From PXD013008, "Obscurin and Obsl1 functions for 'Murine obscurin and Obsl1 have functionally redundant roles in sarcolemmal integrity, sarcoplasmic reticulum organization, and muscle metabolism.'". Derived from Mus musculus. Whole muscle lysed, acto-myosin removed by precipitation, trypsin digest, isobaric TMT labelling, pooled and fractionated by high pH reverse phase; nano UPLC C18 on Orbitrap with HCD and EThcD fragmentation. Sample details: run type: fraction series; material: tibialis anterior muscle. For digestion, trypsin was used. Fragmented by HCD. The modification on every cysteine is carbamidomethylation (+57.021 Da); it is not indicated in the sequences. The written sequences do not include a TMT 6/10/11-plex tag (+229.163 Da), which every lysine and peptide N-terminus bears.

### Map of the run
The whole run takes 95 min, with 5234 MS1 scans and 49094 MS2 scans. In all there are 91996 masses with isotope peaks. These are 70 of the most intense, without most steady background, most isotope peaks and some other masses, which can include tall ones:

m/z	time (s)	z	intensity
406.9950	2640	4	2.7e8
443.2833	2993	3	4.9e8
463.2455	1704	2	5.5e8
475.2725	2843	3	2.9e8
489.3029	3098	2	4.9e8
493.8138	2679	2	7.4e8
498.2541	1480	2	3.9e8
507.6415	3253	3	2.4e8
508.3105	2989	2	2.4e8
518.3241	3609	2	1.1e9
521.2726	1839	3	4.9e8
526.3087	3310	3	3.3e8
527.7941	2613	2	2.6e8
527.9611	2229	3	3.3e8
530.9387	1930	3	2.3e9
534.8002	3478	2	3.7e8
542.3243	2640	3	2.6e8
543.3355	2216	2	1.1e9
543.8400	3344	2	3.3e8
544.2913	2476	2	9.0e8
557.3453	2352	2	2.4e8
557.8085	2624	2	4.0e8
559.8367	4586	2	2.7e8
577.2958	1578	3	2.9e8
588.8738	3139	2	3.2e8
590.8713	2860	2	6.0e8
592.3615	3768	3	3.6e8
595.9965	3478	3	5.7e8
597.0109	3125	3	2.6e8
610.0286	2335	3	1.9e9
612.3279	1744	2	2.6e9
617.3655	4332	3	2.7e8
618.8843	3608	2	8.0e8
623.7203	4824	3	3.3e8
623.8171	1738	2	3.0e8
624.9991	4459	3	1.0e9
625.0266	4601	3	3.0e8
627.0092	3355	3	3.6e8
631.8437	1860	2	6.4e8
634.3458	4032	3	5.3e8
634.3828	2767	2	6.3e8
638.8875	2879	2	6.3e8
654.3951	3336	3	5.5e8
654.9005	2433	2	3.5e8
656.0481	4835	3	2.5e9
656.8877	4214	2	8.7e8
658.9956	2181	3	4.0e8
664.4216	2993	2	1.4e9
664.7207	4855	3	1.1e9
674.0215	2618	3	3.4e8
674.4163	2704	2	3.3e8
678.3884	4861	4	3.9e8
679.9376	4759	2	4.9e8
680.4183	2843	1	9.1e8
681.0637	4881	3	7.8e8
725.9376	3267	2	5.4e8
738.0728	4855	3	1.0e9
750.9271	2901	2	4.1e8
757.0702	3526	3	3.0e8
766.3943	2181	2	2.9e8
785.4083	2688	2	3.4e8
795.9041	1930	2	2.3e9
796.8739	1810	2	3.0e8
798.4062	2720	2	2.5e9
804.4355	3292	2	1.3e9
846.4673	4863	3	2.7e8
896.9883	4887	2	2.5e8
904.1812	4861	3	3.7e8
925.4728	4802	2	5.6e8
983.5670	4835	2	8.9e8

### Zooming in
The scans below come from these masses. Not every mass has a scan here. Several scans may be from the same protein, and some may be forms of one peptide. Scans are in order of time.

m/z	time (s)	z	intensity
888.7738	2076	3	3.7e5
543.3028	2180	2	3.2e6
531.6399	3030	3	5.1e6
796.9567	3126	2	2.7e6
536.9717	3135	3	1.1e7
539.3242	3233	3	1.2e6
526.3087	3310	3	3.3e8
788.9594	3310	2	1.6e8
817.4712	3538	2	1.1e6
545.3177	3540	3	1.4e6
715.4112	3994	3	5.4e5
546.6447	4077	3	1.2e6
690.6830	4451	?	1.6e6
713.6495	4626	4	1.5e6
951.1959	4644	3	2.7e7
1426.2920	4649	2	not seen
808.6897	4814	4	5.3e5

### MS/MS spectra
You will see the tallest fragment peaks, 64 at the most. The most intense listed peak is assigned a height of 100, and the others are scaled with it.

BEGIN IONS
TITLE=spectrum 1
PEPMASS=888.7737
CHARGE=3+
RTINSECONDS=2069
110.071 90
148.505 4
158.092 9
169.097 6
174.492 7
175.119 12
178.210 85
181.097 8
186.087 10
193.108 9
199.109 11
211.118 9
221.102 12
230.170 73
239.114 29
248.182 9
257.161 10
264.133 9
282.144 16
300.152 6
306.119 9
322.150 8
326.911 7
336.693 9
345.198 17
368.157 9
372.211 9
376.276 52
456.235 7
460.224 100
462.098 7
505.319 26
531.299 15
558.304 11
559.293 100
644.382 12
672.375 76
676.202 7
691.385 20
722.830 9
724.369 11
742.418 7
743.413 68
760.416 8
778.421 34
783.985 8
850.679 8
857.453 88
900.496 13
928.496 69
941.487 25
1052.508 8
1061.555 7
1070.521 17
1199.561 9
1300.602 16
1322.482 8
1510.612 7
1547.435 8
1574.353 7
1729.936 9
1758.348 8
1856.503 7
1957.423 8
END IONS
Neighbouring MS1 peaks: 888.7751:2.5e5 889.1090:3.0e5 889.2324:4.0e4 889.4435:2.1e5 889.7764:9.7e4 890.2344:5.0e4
Assignment: DDVIANAPTTHTEEYSGEEK [99%]
From: Protein arginine N-methyltransferase 5 (Prmt5, Q8CIG8)
Fragment assignments:
376.28,y1
505.32,y2
691.39,y4
778.42,y5
941.49,y6
1070.52,y7
1199.56,y8
1300.60,y9
345.20,b1
460.22,b2
559.29,b3
672.38,b4
743.41,b5
857.45,b6
928.50,b7
1052.51,y7-H2O
724.37,b12-H2O++
531.30,a3
644.38,a4
900.50,a7
158.09,int. AN-CO
169.10,int. AP
181.10,int. PT-H2O
186.09,int. AN
199.11,int. PT
211.12,int. TH-CO
221.10,int. TH-H2O
239.11,int. TH
368.16,int. HTE
110.07,immonium H
230.17,intact tag

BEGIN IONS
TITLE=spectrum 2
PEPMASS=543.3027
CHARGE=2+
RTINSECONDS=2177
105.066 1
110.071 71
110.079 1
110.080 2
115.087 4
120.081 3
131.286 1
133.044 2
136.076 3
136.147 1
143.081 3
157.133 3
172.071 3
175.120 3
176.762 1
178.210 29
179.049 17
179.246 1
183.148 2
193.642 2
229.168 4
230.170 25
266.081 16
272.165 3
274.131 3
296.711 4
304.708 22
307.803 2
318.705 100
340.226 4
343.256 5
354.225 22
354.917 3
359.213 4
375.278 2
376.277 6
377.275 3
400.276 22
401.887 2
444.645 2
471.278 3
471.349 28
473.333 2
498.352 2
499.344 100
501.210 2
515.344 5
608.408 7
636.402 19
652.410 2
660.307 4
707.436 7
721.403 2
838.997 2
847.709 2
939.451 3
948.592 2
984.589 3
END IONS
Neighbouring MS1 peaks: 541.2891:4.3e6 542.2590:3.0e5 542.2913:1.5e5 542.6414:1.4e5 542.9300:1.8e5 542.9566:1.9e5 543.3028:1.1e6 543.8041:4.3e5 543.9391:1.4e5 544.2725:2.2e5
Assignment: LGVHALSC [99%]
From: L-lactate dehydrogenase A chain (Ldha, P06151)
Fragment assignments:
179.05,y1
266.08,y2
343.26,b1
400.28,b2
499.34,b3
636.40,b4
318.71,b4++
707.44,b5
354.23,b5++
471.35,a3
608.41,a4
110.07,immonium H
133.04,immonium C(cam)
230.17,intact tag

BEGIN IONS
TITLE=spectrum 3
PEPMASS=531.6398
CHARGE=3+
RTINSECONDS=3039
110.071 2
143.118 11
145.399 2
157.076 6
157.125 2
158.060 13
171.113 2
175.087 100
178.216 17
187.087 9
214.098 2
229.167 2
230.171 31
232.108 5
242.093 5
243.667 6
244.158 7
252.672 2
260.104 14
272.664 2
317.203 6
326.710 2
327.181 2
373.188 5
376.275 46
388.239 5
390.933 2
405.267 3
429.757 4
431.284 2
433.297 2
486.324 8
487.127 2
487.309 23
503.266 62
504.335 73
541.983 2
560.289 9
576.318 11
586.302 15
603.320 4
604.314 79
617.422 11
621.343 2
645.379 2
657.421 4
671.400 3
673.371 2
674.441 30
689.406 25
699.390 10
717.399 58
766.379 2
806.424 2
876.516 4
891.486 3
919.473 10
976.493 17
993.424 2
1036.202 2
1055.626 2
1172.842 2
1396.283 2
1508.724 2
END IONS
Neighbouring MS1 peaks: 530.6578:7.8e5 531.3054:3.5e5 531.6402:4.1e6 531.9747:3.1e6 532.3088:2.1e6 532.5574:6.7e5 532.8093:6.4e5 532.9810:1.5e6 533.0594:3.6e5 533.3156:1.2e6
Assignment: SADTLW(ox)GIQK [90%]
From: L-lactate dehydrogenase A chain (Ldha, P06151)
Fragment assignments:
376.28,y1
504.34,y2
252.67,y2++
617.42,y3
674.44,y4
876.52,y5
317.20,b1
388.24,b2
503.27,b3
604.31,b4
717.40,b5
919.47,b6
976.49,b7
486.32,y2-H2O
487.31,y2-NH3
244.16,y2-NH3++
586.30,b4-H2O
699.39,b5-H2O
576.32,a4
689.41,a5
143.12,int. GI-CO
171.11,int. GI
232.11,int. W(ox)G-CO
260.10,int. W(ox)G
373.19,int. LW(ox)G
230.17,intact tag

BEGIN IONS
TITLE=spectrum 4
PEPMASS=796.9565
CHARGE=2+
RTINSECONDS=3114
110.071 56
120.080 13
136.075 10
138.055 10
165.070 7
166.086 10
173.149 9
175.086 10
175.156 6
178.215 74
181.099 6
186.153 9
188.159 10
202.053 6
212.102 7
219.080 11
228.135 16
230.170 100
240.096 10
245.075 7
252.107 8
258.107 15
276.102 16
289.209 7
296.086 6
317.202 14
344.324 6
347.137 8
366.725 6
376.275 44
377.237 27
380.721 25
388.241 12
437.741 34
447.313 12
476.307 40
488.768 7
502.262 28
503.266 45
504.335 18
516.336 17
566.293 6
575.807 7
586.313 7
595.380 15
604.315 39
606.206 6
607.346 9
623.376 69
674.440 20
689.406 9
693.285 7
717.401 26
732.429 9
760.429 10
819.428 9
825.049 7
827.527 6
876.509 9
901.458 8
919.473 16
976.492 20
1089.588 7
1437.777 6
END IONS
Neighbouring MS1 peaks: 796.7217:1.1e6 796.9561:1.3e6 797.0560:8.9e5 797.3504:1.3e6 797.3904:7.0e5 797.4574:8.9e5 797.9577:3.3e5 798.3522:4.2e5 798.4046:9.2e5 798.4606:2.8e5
Same neutral mass as scan 3, at another charge. Shared peaks include that scan's b4, b5, b6, b7, y1, y2, y4 and y5.
Assignment: SADTLW(ox)GIQK [90%]
From: L-lactate dehydrogenase A chain (Ldha, P06151)
Fragment assignments:
376.28,y1
504.34,y2
674.44,y4
876.51,y5
317.20,b1
388.24,b2
503.27,b3
604.32,b4
717.40,b5
919.47,b6
976.49,b7
1089.59,b8
586.31,b4-H2O
901.46,b6-H2O
289.21,a1
689.41,a5
230.17,intact tag

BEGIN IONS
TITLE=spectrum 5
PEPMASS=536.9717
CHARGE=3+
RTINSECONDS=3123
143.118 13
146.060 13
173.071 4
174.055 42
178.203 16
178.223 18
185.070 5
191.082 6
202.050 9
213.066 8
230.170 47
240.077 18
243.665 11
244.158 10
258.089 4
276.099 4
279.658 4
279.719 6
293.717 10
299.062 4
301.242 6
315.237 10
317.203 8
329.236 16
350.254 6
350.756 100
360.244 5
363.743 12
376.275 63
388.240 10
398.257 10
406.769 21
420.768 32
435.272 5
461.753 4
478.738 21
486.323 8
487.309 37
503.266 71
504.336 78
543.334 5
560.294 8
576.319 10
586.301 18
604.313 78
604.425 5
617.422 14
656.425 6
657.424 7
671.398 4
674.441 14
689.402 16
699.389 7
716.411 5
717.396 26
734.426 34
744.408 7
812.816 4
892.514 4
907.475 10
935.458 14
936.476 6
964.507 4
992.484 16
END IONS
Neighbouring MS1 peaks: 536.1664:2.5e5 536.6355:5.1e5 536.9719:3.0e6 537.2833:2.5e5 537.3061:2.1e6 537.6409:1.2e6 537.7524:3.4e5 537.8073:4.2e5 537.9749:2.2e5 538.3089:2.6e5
Against scan 4, this peptide measures about 15.99 Da heavier. Recurring here: that scan's b1, b2, b3, b4, b5, y1, y2 and y4. Shifted by that mass: that scan's b6 to 935.46, b7 to 992.48, y5 to 892.51.
Assignment: SADTLW(diox)GIQK [90%]
From: L-lactate dehydrogenase A chain (Ldha, P06151)
Fragment assignments:
376.28,y1
504.34,y2
617.42,y3
674.44,y4
892.51,y5
317.20,b1
388.24,b2
503.27,b3
604.31,b4
717.40,b5
935.46,b6
992.48,b7
486.32,y2-H2O
487.31,y2-NH3
244.16,y2-NH3++
656.43,y4-H2O
586.30,b4-H2O
699.39,b5-H2O
360.24,a2
576.32,a4
689.40,a5
907.48,a6
276.10,int. W(diox)G
230.17,intact tag

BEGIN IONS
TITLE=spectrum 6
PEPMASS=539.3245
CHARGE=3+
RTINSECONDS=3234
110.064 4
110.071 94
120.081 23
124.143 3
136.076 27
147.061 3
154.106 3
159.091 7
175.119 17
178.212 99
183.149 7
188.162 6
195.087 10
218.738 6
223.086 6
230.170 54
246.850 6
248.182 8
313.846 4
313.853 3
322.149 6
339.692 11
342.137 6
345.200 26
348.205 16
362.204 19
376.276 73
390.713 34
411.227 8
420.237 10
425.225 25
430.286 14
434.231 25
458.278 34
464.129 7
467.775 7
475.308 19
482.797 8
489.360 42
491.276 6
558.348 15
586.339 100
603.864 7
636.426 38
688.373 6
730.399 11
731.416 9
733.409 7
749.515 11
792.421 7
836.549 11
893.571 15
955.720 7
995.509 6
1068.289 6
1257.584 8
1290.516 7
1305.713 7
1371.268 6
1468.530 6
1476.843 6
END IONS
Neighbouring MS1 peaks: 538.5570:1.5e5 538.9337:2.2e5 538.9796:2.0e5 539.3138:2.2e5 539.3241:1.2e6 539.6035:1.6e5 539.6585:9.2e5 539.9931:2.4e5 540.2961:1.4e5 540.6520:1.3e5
Assignment: DLQHGSLFLK [99%]
From: L-lactate dehydrogenase A chain (Ldha, P06151)
Fragment assignments:
376.28,y1
489.36,y2
636.43,y3
749.52,y4
836.55,y5
893.57,y6
345.20,b1
458.28,b2
586.34,b3
362.20,b4++
390.71,b5++
434.23,b6++
425.23,b6-H2O++
430.29,a2
558.35,a3
195.09,int. HG
110.07,immonium H
120.08,immonium F
230.17,intact tag

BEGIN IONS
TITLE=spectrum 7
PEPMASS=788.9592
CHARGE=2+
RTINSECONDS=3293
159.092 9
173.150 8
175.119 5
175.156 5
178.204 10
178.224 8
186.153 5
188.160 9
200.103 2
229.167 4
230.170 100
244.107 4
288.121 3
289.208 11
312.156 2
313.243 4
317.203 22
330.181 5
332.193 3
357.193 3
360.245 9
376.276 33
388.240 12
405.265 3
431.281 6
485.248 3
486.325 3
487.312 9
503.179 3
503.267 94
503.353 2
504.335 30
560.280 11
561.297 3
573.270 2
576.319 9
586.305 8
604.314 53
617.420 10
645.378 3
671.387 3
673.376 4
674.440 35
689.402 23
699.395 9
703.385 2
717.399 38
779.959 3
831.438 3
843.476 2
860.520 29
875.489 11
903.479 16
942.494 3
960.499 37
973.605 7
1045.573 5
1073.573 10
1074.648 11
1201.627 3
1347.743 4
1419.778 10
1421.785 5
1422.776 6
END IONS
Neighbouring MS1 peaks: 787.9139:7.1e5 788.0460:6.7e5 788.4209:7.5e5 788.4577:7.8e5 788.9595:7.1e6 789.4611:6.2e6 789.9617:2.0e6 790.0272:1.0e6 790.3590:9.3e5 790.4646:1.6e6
Against scan 3, the neutral mass is about 15.99 Da lighter. Recurring here: scan 3's b2, b3, b4, b5, y1, y2, y3 and y4. Shifted by that mass: scan 3's b6 to 903.48, b7 to 960.50, y5 to 860.52.
Assignment: SADTLWGIQK [99%]
From: L-lactate dehydrogenase A chain (Ldha, P06151)
Fragment assignments:
376.28,y1
504.34,y2
617.42,y3
674.44,y4
860.52,y5
973.61,y6
1074.65,y7
317.20,b1
388.24,b2
503.27,b3
604.31,b4
717.40,b5
903.48,b6
960.50,b7
486.33,y2-H2O
586.31,b4-H2O
699.40,b5-H2O
942.49,b7-H2O
289.21,a1
360.25,a2
576.32,a4
689.40,a5
875.49,a6
779.96,precursor-H2O++
244.11,int. WG
288.12,int. ADT
357.19,int. LWG
485.25,int. WGIQ
159.09,immonium W
230.17,intact tag

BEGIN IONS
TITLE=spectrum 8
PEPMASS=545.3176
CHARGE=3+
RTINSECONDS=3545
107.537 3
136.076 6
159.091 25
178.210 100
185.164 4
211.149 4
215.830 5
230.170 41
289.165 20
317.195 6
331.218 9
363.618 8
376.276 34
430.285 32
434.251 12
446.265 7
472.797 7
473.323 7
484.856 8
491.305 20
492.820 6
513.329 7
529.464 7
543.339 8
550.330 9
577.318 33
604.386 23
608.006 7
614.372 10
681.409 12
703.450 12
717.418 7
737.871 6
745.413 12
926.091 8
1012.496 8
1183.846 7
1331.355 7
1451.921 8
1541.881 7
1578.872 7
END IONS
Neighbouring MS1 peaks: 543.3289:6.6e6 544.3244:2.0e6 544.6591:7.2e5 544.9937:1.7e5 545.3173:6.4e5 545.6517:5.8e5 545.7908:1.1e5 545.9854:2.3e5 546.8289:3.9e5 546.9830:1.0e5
Assignment: TVM(ox)PAWVIDK [99%]
From: NAD(P)H oxidoreductase RTN4IP1, mitochondrial (Rtn4ip1, Q924D0)
Fragment assignments:
376.28,y1
491.31,y2
604.39,y3
703.45,y4
331.22,b1
430.29,b2
577.32,b3
745.41,b5
681.41,b5-CH4SO
717.42,a5
159.09,immonium W
230.17,intact tag

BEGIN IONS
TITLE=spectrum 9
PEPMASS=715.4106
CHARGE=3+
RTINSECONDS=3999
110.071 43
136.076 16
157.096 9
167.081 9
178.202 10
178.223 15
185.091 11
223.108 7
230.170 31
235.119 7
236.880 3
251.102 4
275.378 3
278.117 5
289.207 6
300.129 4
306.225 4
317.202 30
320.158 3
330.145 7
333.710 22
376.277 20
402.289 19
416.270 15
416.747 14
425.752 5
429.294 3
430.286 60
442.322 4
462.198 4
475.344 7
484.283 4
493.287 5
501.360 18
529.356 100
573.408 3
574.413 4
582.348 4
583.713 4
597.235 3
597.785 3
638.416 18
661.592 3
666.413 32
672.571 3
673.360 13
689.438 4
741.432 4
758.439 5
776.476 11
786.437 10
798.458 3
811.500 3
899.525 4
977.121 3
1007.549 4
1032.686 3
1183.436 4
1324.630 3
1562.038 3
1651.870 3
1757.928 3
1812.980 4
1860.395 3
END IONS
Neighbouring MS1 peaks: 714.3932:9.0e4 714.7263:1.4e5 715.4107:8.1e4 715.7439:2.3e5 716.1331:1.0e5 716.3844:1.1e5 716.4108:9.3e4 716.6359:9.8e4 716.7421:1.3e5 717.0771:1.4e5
Assignment: SVPCILGQNGISDVVK [99%]
From: L-lactate dehydrogenase A chain (Ldha, P06151)
Fragment assignments:
376.28,y1
475.34,y2
574.41,y3
689.44,y4
776.48,y5
317.20,b1
416.27,b2
673.36,b4
786.44,b5
899.53,b6
1651.87,b14-H2O
289.21,a1
758.44,a5
230.17,intact tag

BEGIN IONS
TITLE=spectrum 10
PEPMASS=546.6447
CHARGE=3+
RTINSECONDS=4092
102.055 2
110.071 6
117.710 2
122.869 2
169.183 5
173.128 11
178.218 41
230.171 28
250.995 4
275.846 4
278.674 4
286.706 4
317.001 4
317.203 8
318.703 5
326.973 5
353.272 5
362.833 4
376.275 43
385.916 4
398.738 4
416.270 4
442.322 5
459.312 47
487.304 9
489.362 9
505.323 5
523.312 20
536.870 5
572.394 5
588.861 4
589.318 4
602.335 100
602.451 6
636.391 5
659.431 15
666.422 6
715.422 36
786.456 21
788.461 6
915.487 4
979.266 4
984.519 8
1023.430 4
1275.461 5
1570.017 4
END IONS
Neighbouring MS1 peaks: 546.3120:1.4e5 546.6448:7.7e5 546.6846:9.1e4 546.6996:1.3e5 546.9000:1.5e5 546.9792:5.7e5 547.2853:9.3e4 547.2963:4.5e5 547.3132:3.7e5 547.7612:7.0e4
Assignment: SVADLAESIM(ox)K [99%]
From: L-lactate dehydrogenase A chain (Ldha, P06151)
Fragment assignments:
376.28,y1
523.31,y2
636.39,y3
318.70,y3++
317.20,b1
416.27,b2
487.30,b3
602.34,b4
715.42,b5
786.46,b6
915.49,b7
572.39,y3-CH4SO
659.43,y4-CH4SO
984.52,b8-H2O
459.31,a3
102.06,immonium E
230.17,intact tag

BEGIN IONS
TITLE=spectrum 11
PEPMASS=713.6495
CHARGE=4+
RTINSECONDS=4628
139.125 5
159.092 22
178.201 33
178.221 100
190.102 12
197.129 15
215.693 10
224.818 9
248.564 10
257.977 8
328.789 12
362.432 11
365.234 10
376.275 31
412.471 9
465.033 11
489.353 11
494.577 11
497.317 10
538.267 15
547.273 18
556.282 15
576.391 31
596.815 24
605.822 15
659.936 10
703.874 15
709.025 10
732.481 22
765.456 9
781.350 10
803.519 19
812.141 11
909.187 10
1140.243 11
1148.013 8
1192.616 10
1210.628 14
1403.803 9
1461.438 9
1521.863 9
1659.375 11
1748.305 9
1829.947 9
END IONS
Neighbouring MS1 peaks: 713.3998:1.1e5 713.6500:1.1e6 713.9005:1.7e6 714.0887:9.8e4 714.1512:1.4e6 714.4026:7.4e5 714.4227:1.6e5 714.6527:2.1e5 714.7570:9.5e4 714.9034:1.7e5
Assignment: VLGEHGDSSVPVWSGVNVAGVSLK [90%]
From: L-lactate dehydrogenase A chain (Ldha, P06151)
Fragment assignments:
376.28,y1
489.35,y2
576.39,y3
732.48,y5
803.52,y6
556.28,b9++
1210.63,b10
605.82,b10++
703.87,b12++
547.27,b9-H2O++
1192.62,b10-H2O
596.82,b10-H2O++
159.09,immonium W

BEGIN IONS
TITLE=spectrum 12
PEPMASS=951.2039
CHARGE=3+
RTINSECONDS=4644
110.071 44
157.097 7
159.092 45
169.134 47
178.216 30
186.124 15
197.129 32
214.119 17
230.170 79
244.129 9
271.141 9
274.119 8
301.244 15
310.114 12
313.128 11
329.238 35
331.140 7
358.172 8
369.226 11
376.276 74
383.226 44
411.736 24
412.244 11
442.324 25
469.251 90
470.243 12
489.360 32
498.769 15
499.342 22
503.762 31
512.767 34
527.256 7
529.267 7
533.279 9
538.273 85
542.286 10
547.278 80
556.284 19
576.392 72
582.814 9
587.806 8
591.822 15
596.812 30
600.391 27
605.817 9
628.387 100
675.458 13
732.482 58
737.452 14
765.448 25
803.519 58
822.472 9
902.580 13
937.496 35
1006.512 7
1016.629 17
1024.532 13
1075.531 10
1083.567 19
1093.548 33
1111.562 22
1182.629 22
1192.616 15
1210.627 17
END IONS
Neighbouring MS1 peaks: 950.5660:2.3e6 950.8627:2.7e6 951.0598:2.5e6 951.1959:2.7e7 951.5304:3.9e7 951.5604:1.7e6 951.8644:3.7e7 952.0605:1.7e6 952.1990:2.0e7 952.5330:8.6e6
Same neutral mass as scan 11, at another charge and at about the same time. Recurring here: that scan's b9++, b10, b10++, y1, y2, y3, y5 and y6.
Assignment: VLGEHGDSSVPVWSGVNVAGVSLK [90%]
From: L-lactate dehydrogenase A chain (Ldha, P06151)
Fragment assignments:
376.28,y1
489.36,y2
576.39,y3
675.46,y4
732.48,y5
803.52,y6
902.58,y7
1016.63,y8
329.24,b1
442.32,b2
499.34,b3
628.39,b4
765.45,b5
383.23,b5++
822.47,b6
411.74,b6++
937.50,b7
469.25,b7++
1024.53,b8
512.77,b8++
1111.56,b9
556.28,b9++
1210.63,b10
605.82,b10++
1006.51,b8-H2O
503.76,b8-H2O++
1093.55,b9-H2O
547.28,b9-H2O++
1192.62,b10-H2O
596.81,b10-H2O++
301.24,a1
600.39,a4
737.45,a5
1083.57,a9
1182.63,a10
157.10,int. GV
169.13,int. VP-CO
186.12,int. VN-CO
197.13,int. VP
214.12,int. VN
244.13,int. SGV
271.14,int. GVN
274.12,int. WS
310.11,int. HGD
313.13,int. WSG-H2O
331.14,int. WSG
358.17,int. SGVN
470.24,int. PVWS
110.07,immonium H
159.09,immonium W
230.17,intact tag

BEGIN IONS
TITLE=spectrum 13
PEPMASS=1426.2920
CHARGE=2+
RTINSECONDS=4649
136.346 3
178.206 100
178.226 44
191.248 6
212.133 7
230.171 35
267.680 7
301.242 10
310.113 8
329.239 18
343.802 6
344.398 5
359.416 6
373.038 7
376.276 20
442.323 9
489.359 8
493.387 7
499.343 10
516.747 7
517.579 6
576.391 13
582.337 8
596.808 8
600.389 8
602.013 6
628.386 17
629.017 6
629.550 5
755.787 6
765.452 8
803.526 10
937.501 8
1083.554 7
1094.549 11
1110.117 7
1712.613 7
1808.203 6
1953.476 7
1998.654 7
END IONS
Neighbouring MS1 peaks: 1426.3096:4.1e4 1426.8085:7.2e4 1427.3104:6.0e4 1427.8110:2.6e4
Same neutral mass as scan 11, at another charge and at about the same time. Recurring here: scan 11's y1, y2, y3 and y6.
Assignment: VLGEHGDSSVPVWSGVNVAGVSLK [90%]
From: L-lactate dehydrogenase A chain (Ldha, P06151)
Fragment assignments:
376.28,y1
489.36,y2
576.39,y3
803.53,y6
329.24,b1
442.32,b2
499.34,b3
628.39,b4
765.45,b5
937.50,b7
301.24,a1
600.39,a4
310.11,int. HGD
230.17,intact tag

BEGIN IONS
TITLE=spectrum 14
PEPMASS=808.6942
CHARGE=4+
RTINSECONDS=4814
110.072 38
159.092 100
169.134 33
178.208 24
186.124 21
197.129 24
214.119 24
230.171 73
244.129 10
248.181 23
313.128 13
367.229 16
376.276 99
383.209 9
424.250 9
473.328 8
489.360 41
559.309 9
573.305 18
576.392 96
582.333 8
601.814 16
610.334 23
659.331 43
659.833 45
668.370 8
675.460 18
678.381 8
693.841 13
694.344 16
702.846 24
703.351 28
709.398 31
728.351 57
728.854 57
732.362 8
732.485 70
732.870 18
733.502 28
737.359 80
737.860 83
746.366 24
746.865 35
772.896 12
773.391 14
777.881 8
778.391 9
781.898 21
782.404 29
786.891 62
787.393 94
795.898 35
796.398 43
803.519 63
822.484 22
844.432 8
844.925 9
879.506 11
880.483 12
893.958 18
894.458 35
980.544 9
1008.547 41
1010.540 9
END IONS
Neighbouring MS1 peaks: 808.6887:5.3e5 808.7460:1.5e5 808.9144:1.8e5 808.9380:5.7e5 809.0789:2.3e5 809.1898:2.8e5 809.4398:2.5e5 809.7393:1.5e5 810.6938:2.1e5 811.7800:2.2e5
Relative to scan 12, the neutral mass is about 380.16 Da heavier. Recurring here: scan 12's y1, y2, y3, y4, y5 and y6. Shifted by that mass, divided by the ion's charge: scan 12's b1 to 709.40 (b4 here), b2 to 822.48 (b5 here), b3 to 879.51 (b6 here), b4 to 1008.55 (b7 here), b5++ to 573.31 (b8++ here).
Assignment: HGWVLGEHGDSSVPVWSGVNVAGVSLK [90%]
From: L-lactate dehydrogenase A chain (Ldha, P06151)
Fragment assignments:
376.28,y1
489.36,y2
576.39,y3
675.46,y4
732.49,y5
803.52,y6
367.23,b1
424.25,b2
610.33,b3
709.40,b4
822.48,b5
879.51,b6
1008.55,b7
573.31,b8++
601.81,b9++
659.33,b10++
702.85,b11++
746.37,b12++
795.90,b13++
844.43,b14++
893.96,b15++
693.84,b11-H2O++
737.36,b12-H2O++
786.89,b13-H2O++
582.33,a3
169.13,int. VP-CO
186.12,int. VN-CO
197.13,int. VP
214.12,int. VN
244.13,int. SGV
383.21,int. PVW
110.07,immonium H
159.09,immonium W
230.17,intact tag
659.83,b10++ 13C
694.34,b11-H2O++ 13C
703.35,b11++ 13C
737.86,b12-H2O++ 13C
746.87,b12++ 13C
787.39,b13-H2O++ 13C
796.40,b13++ 13C
894.46,b15++ 13C

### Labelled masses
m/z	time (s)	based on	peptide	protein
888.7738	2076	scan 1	DDVIANAPTTHTEEYSGEEK	Prmt5
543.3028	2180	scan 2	LGVHALSC	Ldha
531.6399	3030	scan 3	SADTLW(ox)GIQK	Ldha
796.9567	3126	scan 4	SADTLW(ox)GIQK	Ldha
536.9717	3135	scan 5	SADTLW(diox)GIQK	Ldha
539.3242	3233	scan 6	DLQHGSLFLK	Ldha
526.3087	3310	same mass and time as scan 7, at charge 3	SADTLWGIQK	Ldha
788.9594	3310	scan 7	SADTLWGIQK	Ldha
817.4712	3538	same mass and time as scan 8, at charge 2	TVM(ox)PAWVIDK	Rtn4ip1
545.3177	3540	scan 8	TVM(ox)PAWVIDK	Rtn4ip1
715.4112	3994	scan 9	SVPCILGQNGISDVVK	Ldha
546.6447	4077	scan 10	SVADLAESIM(ox)K	Ldha
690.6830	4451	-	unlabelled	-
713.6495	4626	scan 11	VLGEHGDSSVPVWSGVNVAGVSLK	Ldha
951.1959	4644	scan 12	VLGEHGDSSVPVWSGVNVAGVSLK	Ldha
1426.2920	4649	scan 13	VLGEHGDSSVPVWSGVNVAGVSLK	Ldha
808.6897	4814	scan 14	HGWVLGEHGDSSVPVWSGVNVAGVSLK	Ldha

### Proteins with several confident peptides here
- Scans 2, 3, 4, 5, 6, 7, 9, 10, 11, 12, 13 and 14: 7 peptides of L-lactate dehydrogenase A chain (Ldha, P06151). These scans cover residues 64-73, 178-212, 255-265, 290-305 and 319-328 of its 332 residues.